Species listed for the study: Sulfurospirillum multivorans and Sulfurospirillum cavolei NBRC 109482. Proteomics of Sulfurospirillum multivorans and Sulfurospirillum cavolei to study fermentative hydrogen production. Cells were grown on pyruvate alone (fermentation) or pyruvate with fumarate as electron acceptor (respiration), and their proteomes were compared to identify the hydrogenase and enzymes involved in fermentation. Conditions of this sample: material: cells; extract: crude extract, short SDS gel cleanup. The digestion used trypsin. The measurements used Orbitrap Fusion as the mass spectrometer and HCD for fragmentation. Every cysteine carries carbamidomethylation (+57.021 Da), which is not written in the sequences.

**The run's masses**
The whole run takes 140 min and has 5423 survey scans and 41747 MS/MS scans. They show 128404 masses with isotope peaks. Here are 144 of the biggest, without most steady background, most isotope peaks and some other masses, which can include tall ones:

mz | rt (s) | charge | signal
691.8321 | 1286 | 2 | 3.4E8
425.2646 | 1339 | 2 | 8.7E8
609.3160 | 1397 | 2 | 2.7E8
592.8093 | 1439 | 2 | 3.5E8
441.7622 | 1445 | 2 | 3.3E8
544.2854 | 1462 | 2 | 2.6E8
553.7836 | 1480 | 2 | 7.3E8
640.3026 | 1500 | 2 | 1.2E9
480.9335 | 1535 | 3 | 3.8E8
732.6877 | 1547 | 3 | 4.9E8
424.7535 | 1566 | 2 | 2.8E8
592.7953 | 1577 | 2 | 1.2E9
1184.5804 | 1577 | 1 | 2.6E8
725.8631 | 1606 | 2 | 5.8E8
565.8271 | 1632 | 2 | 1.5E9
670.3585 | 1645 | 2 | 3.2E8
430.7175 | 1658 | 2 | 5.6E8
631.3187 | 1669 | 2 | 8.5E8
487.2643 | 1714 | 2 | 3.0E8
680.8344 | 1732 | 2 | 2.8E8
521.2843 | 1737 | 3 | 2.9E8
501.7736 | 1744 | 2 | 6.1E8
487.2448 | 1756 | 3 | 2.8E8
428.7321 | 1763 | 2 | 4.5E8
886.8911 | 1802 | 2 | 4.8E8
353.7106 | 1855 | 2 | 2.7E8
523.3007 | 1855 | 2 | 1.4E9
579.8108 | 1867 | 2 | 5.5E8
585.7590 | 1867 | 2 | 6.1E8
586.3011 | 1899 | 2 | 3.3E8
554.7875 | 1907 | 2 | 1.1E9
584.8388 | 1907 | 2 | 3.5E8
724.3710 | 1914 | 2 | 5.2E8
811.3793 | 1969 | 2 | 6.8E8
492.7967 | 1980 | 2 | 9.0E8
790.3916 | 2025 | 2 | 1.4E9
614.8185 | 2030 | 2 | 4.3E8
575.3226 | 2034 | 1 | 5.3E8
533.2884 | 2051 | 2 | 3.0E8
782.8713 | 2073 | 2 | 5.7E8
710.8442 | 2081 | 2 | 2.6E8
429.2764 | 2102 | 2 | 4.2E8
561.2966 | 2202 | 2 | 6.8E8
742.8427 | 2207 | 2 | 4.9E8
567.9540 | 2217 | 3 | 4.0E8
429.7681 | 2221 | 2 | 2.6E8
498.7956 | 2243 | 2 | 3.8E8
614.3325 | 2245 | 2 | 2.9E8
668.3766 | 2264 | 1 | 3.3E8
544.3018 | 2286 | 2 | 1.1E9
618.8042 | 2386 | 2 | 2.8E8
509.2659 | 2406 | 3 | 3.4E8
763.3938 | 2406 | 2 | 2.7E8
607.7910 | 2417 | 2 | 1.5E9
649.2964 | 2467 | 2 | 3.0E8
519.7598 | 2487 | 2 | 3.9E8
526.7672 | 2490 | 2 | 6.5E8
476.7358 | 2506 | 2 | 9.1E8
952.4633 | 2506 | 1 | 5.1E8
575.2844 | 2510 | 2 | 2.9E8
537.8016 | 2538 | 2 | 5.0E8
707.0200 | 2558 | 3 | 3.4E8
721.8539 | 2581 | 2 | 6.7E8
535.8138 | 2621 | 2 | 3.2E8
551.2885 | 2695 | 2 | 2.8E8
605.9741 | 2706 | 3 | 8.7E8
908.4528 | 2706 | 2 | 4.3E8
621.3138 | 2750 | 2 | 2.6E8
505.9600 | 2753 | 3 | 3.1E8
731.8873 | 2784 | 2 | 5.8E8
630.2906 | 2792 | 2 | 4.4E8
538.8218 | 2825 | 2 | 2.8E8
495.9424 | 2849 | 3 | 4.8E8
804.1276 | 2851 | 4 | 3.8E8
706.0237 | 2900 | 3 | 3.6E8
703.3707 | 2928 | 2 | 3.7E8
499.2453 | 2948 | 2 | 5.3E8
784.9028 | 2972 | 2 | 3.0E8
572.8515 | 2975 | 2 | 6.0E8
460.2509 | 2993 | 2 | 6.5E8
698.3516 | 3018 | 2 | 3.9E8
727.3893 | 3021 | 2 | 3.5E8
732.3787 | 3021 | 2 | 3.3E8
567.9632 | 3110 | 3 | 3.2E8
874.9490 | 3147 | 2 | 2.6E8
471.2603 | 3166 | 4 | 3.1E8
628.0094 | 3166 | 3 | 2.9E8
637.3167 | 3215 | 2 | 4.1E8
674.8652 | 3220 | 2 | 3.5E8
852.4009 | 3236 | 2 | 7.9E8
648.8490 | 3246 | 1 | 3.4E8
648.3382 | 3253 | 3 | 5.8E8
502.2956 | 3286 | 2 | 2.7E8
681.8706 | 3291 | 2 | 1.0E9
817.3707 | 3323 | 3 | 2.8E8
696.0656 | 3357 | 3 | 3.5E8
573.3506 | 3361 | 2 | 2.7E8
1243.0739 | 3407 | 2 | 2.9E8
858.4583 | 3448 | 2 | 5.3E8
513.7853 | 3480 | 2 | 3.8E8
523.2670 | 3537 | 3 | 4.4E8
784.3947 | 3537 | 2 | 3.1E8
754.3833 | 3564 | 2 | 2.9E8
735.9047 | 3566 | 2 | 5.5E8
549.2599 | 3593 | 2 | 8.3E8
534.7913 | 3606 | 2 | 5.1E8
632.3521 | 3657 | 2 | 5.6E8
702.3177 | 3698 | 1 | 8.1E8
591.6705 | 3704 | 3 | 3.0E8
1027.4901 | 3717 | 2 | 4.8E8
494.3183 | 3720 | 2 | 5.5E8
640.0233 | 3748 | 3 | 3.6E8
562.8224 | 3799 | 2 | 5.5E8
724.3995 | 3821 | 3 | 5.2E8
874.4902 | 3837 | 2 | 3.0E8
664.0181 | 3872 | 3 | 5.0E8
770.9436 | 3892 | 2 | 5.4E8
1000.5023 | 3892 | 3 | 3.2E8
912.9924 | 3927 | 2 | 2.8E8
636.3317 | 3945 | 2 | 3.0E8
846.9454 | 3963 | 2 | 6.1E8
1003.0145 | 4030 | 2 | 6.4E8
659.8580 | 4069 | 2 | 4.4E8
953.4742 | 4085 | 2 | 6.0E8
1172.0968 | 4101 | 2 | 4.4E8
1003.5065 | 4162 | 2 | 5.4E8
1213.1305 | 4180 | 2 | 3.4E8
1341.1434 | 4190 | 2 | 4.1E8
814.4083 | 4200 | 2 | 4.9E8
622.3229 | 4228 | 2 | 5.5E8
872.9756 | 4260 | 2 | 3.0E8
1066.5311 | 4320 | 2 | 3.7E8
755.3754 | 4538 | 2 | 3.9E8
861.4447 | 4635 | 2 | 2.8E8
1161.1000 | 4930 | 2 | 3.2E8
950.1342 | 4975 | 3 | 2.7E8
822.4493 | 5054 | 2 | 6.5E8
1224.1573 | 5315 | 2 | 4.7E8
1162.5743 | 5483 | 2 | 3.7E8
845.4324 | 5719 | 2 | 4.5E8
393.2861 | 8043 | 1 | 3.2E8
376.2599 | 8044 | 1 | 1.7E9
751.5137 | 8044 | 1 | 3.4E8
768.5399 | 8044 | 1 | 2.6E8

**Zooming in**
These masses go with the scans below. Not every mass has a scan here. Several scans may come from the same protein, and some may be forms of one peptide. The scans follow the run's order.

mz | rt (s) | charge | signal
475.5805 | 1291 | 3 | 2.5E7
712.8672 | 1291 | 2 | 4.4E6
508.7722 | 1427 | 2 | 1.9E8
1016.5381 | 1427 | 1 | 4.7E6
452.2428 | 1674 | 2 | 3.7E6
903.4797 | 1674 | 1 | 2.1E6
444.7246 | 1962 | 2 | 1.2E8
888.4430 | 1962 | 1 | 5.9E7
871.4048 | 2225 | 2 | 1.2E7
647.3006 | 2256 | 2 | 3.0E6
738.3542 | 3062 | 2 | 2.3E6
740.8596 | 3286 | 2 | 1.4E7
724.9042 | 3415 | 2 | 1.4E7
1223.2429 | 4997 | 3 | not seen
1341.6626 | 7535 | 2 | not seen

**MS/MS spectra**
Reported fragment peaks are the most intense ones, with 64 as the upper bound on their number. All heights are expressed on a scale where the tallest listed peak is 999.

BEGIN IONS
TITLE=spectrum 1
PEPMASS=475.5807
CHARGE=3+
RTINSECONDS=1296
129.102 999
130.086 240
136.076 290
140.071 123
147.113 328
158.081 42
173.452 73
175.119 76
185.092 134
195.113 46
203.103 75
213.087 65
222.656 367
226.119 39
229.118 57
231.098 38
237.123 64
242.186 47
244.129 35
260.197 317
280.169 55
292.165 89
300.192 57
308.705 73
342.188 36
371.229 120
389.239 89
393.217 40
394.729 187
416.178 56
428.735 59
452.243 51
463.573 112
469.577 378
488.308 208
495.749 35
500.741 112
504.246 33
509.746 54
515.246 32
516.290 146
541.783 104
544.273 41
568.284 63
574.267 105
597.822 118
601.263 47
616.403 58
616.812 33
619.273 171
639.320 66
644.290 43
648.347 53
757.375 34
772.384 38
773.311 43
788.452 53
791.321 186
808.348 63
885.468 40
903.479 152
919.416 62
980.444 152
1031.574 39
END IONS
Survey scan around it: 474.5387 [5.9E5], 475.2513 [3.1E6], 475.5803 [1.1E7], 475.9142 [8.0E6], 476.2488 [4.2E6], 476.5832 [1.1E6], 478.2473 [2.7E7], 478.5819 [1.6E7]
What it could be:
  ETYKDGDKVELK, almost certain
From: Periplasmic thioredoxin (SMUL_2267, A0AA86AMG2)
Ion assignments: 147.113 = y1, 260.197 = y2, 389.239 = y3, 488.308 = y4, 616.403 = y5, 308.705 = y5^2, 788.452 = y7, 394.729 = y7^2, 903.479 = y8, 452.243 = y8^2, 1031.574 = y9, 516.290 = y9^2, 597.822 = y10^2, 648.347 = y11^2, 231.098 = b2, 129.102 = y1-H2O, 130.086 = y1-NH3, 242.186 = y2-H2O, 371.229 = y3-H2O, 300.192 = y5-NH3^2, 885.468 = y8-H2O, 213.087 = b2-H2O, 504.246 = b4-H2O, 619.273 = b5-H2O, 791.321 = b7-H2O, 919.416 = b8-H2O, 509.746 = b9-H2O^2, 574.267 = b10-H2O^2, 203.103 = a2, 469.577 = precursor-H2O^3, 229.118 = internal VE, 244.129 = internal KD, 292.165 = internal YK, 416.178 = internal KDGD, 136.076 = immonium Y

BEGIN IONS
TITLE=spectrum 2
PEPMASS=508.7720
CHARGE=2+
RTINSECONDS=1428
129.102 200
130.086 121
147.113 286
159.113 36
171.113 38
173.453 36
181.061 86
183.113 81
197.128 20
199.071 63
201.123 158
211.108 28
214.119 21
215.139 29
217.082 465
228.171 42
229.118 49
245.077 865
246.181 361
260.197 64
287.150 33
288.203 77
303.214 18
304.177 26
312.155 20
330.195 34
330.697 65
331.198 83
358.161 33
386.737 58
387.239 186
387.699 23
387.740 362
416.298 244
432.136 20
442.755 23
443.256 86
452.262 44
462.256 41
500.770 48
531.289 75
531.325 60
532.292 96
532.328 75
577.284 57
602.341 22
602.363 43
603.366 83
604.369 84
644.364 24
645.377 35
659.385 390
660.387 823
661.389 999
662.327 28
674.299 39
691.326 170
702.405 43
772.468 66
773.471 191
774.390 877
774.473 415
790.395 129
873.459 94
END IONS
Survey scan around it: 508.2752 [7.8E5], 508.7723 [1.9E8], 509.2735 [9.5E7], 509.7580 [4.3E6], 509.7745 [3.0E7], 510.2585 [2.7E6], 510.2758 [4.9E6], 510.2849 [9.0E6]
What it could be:
  DEIGADLRK, almost certain
From: Ferredoxin (SMUL_0303, A0AA86AJ01)
Ion assignments: 147.113 = y1, 303.214 = y2, 416.298 = y3, 531.325 = y4, 602.363 = y5, 659.385 = y6, 330.195 = y6^2, 772.468 = y7, 386.737 = y7^2, 245.077 = b2, 358.161 = b3, 129.102 = y1-H2O, 130.086 = y1-NH3, 217.082 = a2
Likely interfering peptide: EVVNDSDLK/2 at m/z 509.76, with 229.118 = b2, 260.197 = y2, 462.256 = y4, 577.284 = y5, 691.326 = y6, 790.395 = y7

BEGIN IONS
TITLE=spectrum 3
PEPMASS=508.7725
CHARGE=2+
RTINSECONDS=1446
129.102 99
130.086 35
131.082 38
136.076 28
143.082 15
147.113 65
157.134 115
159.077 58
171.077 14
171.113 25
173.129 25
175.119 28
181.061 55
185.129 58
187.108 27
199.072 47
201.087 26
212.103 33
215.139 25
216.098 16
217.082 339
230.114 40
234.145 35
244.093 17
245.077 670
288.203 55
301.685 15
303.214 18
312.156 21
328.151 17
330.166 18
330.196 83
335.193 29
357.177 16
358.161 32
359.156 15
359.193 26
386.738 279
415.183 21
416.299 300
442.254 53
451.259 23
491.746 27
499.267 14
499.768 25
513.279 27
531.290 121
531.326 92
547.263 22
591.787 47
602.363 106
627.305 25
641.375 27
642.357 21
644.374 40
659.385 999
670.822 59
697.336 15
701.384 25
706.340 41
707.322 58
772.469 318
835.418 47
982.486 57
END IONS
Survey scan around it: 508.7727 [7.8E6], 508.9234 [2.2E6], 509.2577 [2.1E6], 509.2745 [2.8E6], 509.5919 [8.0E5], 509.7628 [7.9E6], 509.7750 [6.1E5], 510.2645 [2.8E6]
Same precursor as scan 2 and at about the same time. Recurring here: that scan's y2, y3, y4, y5, y6, y6^2, y7 and y7^2.
What it could be:
  DEIGADLRK, almost certain
From: Ferredoxin (SMUL_0303, A0AA86AJ01)
Ion assignments: 147.113 = y1, 303.214 = y2, 416.299 = y3, 531.326 = y4, 602.363 = y5, 301.685 = y5^2, 659.385 = y6, 330.196 = y6^2, 772.469 = y7, 386.738 = y7^2, 451.259 = y8^2, 245.077 = b2, 358.161 = b3, 415.183 = b4, 129.102 = y1-H2O, 130.086 = y1-NH3, 641.375 = y6-H2O, 642.357 = y6-NH3, 442.254 = y8-H2O^2, 217.082 = a2, 330.166 = a3, 499.768 = precursor-H2O^2, 171.113 = internal IG, 244.093 = internal GAD, 357.177 = internal IGAD

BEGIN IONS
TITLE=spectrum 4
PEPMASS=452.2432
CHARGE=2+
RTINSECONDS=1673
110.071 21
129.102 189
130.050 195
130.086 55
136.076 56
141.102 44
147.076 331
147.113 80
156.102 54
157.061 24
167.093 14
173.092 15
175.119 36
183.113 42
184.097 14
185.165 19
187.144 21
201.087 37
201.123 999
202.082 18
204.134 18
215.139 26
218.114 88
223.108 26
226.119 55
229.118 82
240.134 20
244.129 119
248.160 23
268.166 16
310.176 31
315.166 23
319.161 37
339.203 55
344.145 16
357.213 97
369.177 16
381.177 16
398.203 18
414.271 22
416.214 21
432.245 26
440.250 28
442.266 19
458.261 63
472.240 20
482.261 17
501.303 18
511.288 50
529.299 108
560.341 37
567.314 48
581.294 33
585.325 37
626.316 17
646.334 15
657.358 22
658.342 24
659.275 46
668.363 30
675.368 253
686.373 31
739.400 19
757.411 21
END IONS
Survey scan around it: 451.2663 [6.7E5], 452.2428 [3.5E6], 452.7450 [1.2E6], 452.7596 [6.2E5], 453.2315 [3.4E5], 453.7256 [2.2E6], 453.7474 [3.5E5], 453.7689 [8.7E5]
What it could be:
  DIDKITAQ, almost certain
From: Periplasmic thioredoxin (SMUL_2267, A0AA86AMG2)
Ion assignments: 147.076 = y1, 218.114 = y2, 319.161 = y3, 432.245 = y4, 560.341 = y5, 675.368 = y6, 229.118 = b2, 344.145 = b3, 472.240 = b4, 585.325 = b5, 686.373 = b6, 757.411 = b7, 130.050 = y1-NH3, 201.087 = y2-NH3, 657.358 = y6-H2O, 658.342 = y6-NH3, 567.314 = b5-H2O, 668.363 = b6-H2O, 739.400 = b7-H2O, 201.123 = a2, 173.092 = internal TA, 187.144 = internal IT-CO, 215.139 = internal IT, 244.129 = internal DK, 357.213 = internal IDK, 414.271 = internal KITA, 458.261 = internal DKIT

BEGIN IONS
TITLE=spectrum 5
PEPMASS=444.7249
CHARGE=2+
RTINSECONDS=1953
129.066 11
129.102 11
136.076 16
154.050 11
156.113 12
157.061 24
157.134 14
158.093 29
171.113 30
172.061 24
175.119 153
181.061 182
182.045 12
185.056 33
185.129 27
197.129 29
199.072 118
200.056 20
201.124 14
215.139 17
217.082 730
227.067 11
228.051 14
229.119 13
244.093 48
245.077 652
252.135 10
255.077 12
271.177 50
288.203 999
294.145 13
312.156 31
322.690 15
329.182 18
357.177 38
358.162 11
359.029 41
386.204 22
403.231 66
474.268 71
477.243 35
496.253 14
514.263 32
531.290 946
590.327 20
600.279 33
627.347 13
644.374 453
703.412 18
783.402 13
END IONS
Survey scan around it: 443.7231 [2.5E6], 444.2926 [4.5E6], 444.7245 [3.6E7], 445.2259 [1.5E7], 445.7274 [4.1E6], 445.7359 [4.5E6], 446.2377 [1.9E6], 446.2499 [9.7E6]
Relative to scan 2, the neutral mass is about 128.09 Da lighter. Shared peaks include scan 2's b2 and b3. Moved by the same mass: that scan's y2 to 175.119 (y1 here), y3 to 288.203 (y2 here), y4 to 403.231 (y3 here), y5 to 474.268 (y4 here), y6 to 531.290 (y5 here).
What it could be:
  DEIGADLR, almost certain
From: Ferredoxin (SMUL_0303, A0AA86AJ01)
Ion assignments: 175.119 = y1, 288.203 = y2, 403.231 = y3, 474.268 = y4, 531.290 = y5, 644.374 = y6, 322.690 = y6^2, 245.077 = b2, 358.162 = b3, 158.093 = y1-NH3, 271.177 = y2-NH3, 386.204 = y3-NH3, 514.263 = y5-NH3, 627.347 = y6-NH3, 227.067 = b2-H2O, 217.082 = a2, 129.066 = internal GA, 171.113 = internal IG, 201.124 = internal DL-CO, 229.119 = internal DL, 244.093 = internal GAD, 357.177 = internal IGAD

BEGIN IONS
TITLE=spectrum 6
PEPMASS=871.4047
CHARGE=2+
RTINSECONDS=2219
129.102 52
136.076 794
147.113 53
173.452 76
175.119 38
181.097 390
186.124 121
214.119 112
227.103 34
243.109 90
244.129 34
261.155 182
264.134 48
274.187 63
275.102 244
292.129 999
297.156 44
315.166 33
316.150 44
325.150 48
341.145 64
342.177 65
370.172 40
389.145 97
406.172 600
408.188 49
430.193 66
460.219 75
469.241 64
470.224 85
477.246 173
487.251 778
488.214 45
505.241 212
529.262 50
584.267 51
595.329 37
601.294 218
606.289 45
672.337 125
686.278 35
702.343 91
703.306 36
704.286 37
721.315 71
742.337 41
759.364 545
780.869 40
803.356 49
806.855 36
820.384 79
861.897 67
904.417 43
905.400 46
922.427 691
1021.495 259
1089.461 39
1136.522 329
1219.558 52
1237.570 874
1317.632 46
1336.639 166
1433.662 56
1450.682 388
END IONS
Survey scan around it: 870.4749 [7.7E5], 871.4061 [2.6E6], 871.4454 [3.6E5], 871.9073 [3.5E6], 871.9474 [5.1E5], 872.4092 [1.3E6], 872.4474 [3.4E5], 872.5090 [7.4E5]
What it could be:
  YQNVTDVYGTNPENK, almost certain
From: Periplasmic thioredoxin (SMUL_2267, A0AA86AMG2)
Ion assignments: 147.113 = y1, 261.155 = y2, 487.251 = y4, 601.294 = y5, 702.343 = y6, 759.364 = y7, 922.427 = y8, 1021.495 = y9, 1136.522 = y10, 1237.570 = y11, 1336.639 = y12, 1450.682 = y13, 292.129 = b2, 406.172 = b3, 505.241 = b4, 606.289 = b5, 721.315 = b6, 820.384 = b7, 129.102 = y1-H2O, 244.129 = y2-NH3, 469.241 = y4-H2O, 470.224 = y4-NH3, 584.267 = y5-NH3, 742.337 = y7-NH3, 904.417 = y8-H2O, 905.400 = y8-NH3, 1219.558 = y11-H2O, 1433.662 = y13-NH3, 780.869 = y14-H2O^2, 275.102 = b2-NH3, 389.145 = b3-NH3, 488.214 = b4-NH3, 703.306 = b6-H2O, 704.286 = b6-NH3, 803.356 = b7-NH3, 264.134 = a2, 477.246 = a4, 186.124 = internal NV-CO, 214.119 = internal NV, 227.103 = internal PE, 243.109 = internal QN, 297.156 = internal NVT-H2O, 315.166 = internal NVT, 316.150 = internal VTD, 341.145 = internal NPE, 342.177 = internal QNV, 370.172 = internal GTNP, 430.193 = internal NVTD, 136.076 = immonium Y

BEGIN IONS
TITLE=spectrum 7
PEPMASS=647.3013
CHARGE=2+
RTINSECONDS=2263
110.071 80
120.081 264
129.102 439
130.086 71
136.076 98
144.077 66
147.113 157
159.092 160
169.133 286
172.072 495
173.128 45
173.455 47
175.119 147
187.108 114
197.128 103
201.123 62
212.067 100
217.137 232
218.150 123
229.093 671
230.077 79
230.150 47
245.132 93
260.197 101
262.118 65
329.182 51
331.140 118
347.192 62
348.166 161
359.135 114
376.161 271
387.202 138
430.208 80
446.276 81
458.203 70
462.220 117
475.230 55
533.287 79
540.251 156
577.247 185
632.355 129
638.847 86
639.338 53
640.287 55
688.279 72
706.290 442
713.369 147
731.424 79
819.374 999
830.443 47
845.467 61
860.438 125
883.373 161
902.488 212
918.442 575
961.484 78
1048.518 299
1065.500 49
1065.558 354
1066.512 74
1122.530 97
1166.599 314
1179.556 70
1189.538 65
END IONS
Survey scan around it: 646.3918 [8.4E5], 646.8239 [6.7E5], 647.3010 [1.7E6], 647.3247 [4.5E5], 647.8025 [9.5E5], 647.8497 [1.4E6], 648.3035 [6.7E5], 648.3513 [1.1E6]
What it could be:
  NGGFVIEDDEAK, almost certain
From: Periplasmic thioredoxin (SMUL_2267, A0AA86AMG2)
Ion assignments: 147.113 = y1, 218.150 = y2, 347.192 = y3, 462.220 = y4, 577.247 = y5, 706.290 = y6, 819.374 = y7, 918.442 = y8, 1065.500 = y9, 1122.530 = y10, 1179.556 = y11, 172.072 = b2, 229.093 = b3, 376.161 = b4, 475.230 = b5, 129.102 = y1-H2O, 130.086 = y1-NH3, 201.123 = y2-NH3, 329.182 = y3-H2O, 688.279 = y6-H2O, 212.067 = b3-NH3, 359.135 = b4-NH3, 458.203 = b5-NH3, 144.077 = a2, 348.166 = a4, 262.118 = internal GGF, 120.081 = immonium F
Likely interfering peptide: KTYGNVVMGGLR/2 at m/z 647.85, with 175.119 = y1, 230.150 = b2, 533.287 = y5, 632.355 = y6, 731.424 = y7, 845.467 = y8, 902.488 = y9, 1166.599 = y11

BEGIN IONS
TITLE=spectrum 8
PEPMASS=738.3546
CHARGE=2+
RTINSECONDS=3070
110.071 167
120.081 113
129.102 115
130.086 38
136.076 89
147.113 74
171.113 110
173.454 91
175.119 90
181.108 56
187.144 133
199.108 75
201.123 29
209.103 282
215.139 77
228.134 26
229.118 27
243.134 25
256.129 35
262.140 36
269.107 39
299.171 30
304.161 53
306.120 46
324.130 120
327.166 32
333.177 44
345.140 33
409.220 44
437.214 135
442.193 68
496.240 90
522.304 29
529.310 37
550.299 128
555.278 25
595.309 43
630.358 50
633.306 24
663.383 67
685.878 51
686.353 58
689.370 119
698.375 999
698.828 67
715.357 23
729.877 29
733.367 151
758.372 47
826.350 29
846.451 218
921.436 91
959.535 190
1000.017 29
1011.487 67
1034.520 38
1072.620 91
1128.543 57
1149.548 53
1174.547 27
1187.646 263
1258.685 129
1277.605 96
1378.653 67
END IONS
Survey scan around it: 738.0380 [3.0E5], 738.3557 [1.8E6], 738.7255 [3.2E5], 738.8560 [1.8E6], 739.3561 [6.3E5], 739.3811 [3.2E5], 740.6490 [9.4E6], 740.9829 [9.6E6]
What it could be:
  PTGADIYYVYADK, almost certain
From: Ferredoxin (SMUL_0303, A0AA86AJ01)
Ion assignments: 147.113 = y1, 262.140 = y2, 333.177 = y3, 496.240 = y4, 595.309 = y5, 758.372 = y6, 921.436 = y7, 1034.520 = y8, 1149.548 = y9, 1277.605 = y11, 1378.653 = y12, 199.108 = b2, 256.129 = b3, 327.166 = b4, 442.193 = b5, 555.278 = b6, 129.102 = y1-H2O, 130.086 = y1-NH3, 171.113 = a2, 228.134 = a3, 299.171 = a4, 345.140 = internal TGAD, 136.076 = immonium Y

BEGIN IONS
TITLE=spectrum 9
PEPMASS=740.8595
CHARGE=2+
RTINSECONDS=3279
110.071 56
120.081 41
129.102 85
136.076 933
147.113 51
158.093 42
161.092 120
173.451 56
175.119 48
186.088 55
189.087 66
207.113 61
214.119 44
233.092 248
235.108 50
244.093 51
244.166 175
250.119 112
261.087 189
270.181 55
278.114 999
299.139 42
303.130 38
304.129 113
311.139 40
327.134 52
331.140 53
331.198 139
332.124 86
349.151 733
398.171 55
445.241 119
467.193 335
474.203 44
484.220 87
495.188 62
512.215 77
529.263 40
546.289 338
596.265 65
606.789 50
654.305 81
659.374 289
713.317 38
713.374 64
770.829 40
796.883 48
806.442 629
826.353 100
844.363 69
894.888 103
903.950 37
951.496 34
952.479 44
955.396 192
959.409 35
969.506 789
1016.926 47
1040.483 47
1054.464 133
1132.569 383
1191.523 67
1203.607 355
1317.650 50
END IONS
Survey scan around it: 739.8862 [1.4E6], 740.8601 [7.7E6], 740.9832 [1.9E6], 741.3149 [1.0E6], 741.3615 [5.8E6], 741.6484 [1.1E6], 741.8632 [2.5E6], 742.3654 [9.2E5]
What it could be:
  YNAYYFITNSPK, almost certain
From: Periplasmic thioredoxin (SMUL_2267, A0AA86AMG2)
Ion assignments: 147.113 = y1, 244.166 = y2, 331.198 = y3, 445.241 = y4, 546.289 = y5, 659.374 = y6, 806.442 = y7, 969.506 = y8, 1132.569 = y9, 1203.607 = y10, 1317.650 = y11, 278.114 = b2, 349.151 = b3, 512.215 = b4, 129.102 = y1-H2O, 529.263 = y5-NH3, 951.496 = y8-H2O, 952.479 = y8-NH3, 261.087 = b2-NH3, 331.140 = b3-H2O, 332.124 = b3-NH3, 495.188 = b4-NH3, 250.119 = a2, 484.220 = a4, 158.093 = internal NA-CO, 186.088 = internal NA, 207.113 = internal AY-CO, 235.108 = internal AY, 299.139 = internal YY-CO, 311.139 = internal YF, 327.134 = internal YY, 398.171 = internal AYY, 474.203 = internal YYF, 120.081 = immonium F, 136.076 = immonium Y
Likely interfering peptide: TSNETFDSFHVEGDMYQGR/3 at m/z 740.65, with 175.119 = y1, 189.087 = b2, 303.130 = b3, 654.305 = y5, 826.353 = y7, 955.396 = y8, 1054.464 = y9, 1191.523 = y10

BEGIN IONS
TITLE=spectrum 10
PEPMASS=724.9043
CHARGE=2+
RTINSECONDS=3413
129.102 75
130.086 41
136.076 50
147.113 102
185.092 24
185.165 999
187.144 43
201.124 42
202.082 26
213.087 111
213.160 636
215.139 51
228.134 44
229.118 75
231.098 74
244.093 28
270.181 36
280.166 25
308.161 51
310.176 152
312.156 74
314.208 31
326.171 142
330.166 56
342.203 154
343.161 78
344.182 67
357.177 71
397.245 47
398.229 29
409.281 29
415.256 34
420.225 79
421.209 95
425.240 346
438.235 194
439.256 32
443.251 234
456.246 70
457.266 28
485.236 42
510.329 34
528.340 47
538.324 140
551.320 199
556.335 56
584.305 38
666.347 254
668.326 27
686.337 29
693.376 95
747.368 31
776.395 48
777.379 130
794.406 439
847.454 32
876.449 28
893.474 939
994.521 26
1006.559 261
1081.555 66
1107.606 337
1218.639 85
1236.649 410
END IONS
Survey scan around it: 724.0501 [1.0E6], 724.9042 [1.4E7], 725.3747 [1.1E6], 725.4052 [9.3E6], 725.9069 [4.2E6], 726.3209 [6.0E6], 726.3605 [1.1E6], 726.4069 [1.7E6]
What it could be:
  LVETIVQDIQYK, almost certain
From: Periplasmic thioredoxin (SMUL_2267, A0AA86AMG2)
Ion assignments: 147.113 = y1, 310.176 = y2, 438.235 = y3, 551.320 = y4, 666.347 = y5, 794.406 = y6, 893.474 = y7, 1006.559 = y8, 1107.606 = y9, 1236.649 = y10, 213.160 = b2, 342.203 = b3, 443.251 = b4, 556.335 = b5, 129.102 = y1-H2O, 130.086 = y1-NH3, 420.225 = y3-H2O, 421.209 = y3-NH3, 776.395 = y6-H2O, 777.379 = y6-NH3, 876.449 = y7-NH3, 1218.639 = y10-H2O, 425.240 = b4-H2O, 538.324 = b5-H2O, 185.165 = a2, 314.208 = a3, 415.256 = a4, 528.340 = a5, 187.144 = internal TI-CO, 201.124 = internal VE-CO, 213.087 = internal ET-H2O, 215.139 = internal TI, 228.134 = internal VQ, 229.118 = internal VE, 231.098 = internal ET, 244.093 = internal QD, 312.156 = internal VET-H2O, 326.171 = internal ETI-H2O, 330.166 = internal VET, 343.161 = internal VQD, 344.182 = internal ETI, 357.177 = internal QDI, 456.246 = internal IVQD, 485.236 = internal QDIQ, 136.076 = immonium Y

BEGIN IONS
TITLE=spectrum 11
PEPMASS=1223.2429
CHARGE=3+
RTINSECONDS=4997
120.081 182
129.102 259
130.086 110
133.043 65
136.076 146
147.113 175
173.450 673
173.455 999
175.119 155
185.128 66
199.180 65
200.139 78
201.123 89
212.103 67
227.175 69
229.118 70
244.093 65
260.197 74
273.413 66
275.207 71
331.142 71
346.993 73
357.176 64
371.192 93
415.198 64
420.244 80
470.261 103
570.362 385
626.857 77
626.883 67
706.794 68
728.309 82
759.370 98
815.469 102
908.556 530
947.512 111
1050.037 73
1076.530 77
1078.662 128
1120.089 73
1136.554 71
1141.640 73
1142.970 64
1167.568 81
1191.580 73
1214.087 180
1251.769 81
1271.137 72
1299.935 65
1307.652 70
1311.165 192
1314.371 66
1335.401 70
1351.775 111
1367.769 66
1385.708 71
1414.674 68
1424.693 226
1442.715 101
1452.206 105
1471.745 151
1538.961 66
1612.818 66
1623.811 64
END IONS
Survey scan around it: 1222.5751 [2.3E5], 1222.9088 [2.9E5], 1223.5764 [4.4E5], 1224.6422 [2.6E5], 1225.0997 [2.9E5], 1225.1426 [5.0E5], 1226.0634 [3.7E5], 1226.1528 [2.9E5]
What it could be: no reliable match

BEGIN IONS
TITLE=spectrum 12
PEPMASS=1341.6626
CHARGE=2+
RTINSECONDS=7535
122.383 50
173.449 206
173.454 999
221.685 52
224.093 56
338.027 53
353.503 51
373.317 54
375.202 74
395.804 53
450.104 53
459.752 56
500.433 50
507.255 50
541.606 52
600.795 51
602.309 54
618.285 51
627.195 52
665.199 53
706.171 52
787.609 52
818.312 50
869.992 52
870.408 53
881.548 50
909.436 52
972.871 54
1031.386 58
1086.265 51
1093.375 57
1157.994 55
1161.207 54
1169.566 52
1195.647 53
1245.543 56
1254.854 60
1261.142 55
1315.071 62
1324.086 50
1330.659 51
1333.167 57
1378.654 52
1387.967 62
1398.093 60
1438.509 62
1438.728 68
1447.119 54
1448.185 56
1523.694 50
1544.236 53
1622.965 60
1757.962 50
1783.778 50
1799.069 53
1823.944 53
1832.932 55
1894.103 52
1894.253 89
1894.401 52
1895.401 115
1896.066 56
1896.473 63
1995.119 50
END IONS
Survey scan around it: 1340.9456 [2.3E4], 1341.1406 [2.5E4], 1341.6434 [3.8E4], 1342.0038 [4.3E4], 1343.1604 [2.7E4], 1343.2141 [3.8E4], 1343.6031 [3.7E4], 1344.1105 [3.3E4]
What it could be: not identified

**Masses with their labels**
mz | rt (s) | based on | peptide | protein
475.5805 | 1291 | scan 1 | ETYKDGDKVELK | Periplasmic thioredoxin (A0AA86AMG2)
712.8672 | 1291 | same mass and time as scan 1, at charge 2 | ETYKDGDKVELK | Periplasmic thioredoxin (A0AA86AMG2)
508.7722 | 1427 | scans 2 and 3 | DEIGADLRK | Ferredoxin (A0AA86AJ01)
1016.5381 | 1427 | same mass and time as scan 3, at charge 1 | DEIGADLRK | Ferredoxin (A0AA86AJ01)
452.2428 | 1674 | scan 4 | DIDKITAQ | Periplasmic thioredoxin (A0AA86AMG2)
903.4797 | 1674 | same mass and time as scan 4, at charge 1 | DIDKITAQ | Periplasmic thioredoxin (A0AA86AMG2)
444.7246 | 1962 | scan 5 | DEIGADLR | Ferredoxin (A0AA86AJ01)
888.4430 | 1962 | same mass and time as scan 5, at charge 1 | DEIGADLR | Ferredoxin (A0AA86AJ01)
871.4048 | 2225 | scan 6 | YQNVTDVYGTNPENK | Periplasmic thioredoxin (A0AA86AMG2)
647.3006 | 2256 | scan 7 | NGGFVIEDDEAK | Periplasmic thioredoxin (A0AA86AMG2)
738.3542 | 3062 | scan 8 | PTGADIYYVYADK | Ferredoxin (A0AA86AJ01)
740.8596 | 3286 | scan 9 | YNAYYFITNSPK | Periplasmic thioredoxin (A0AA86AMG2)
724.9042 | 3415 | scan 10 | LVETIVQDIQYK | Periplasmic thioredoxin (A0AA86AMG2)
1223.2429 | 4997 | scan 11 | unassigned | -
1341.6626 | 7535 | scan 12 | unassigned | -

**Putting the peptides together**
- Scans 1, 4, 6, 7, 9 and 10: 6 peptides of Periplasmic thioredoxin (SMUL_2267, A0AA86AMG2). These scans cover residues 23-34, 47-58, 114-125, 129-140, 156-170 and 184-191 of its 191 residues.
- Scans 2, 3, 5 and 8: 3 peptides of Ferredoxin (SMUL_0303, A0AA86AJ01). These scans cover residues 31-43 and 79-87 of its 94 residues.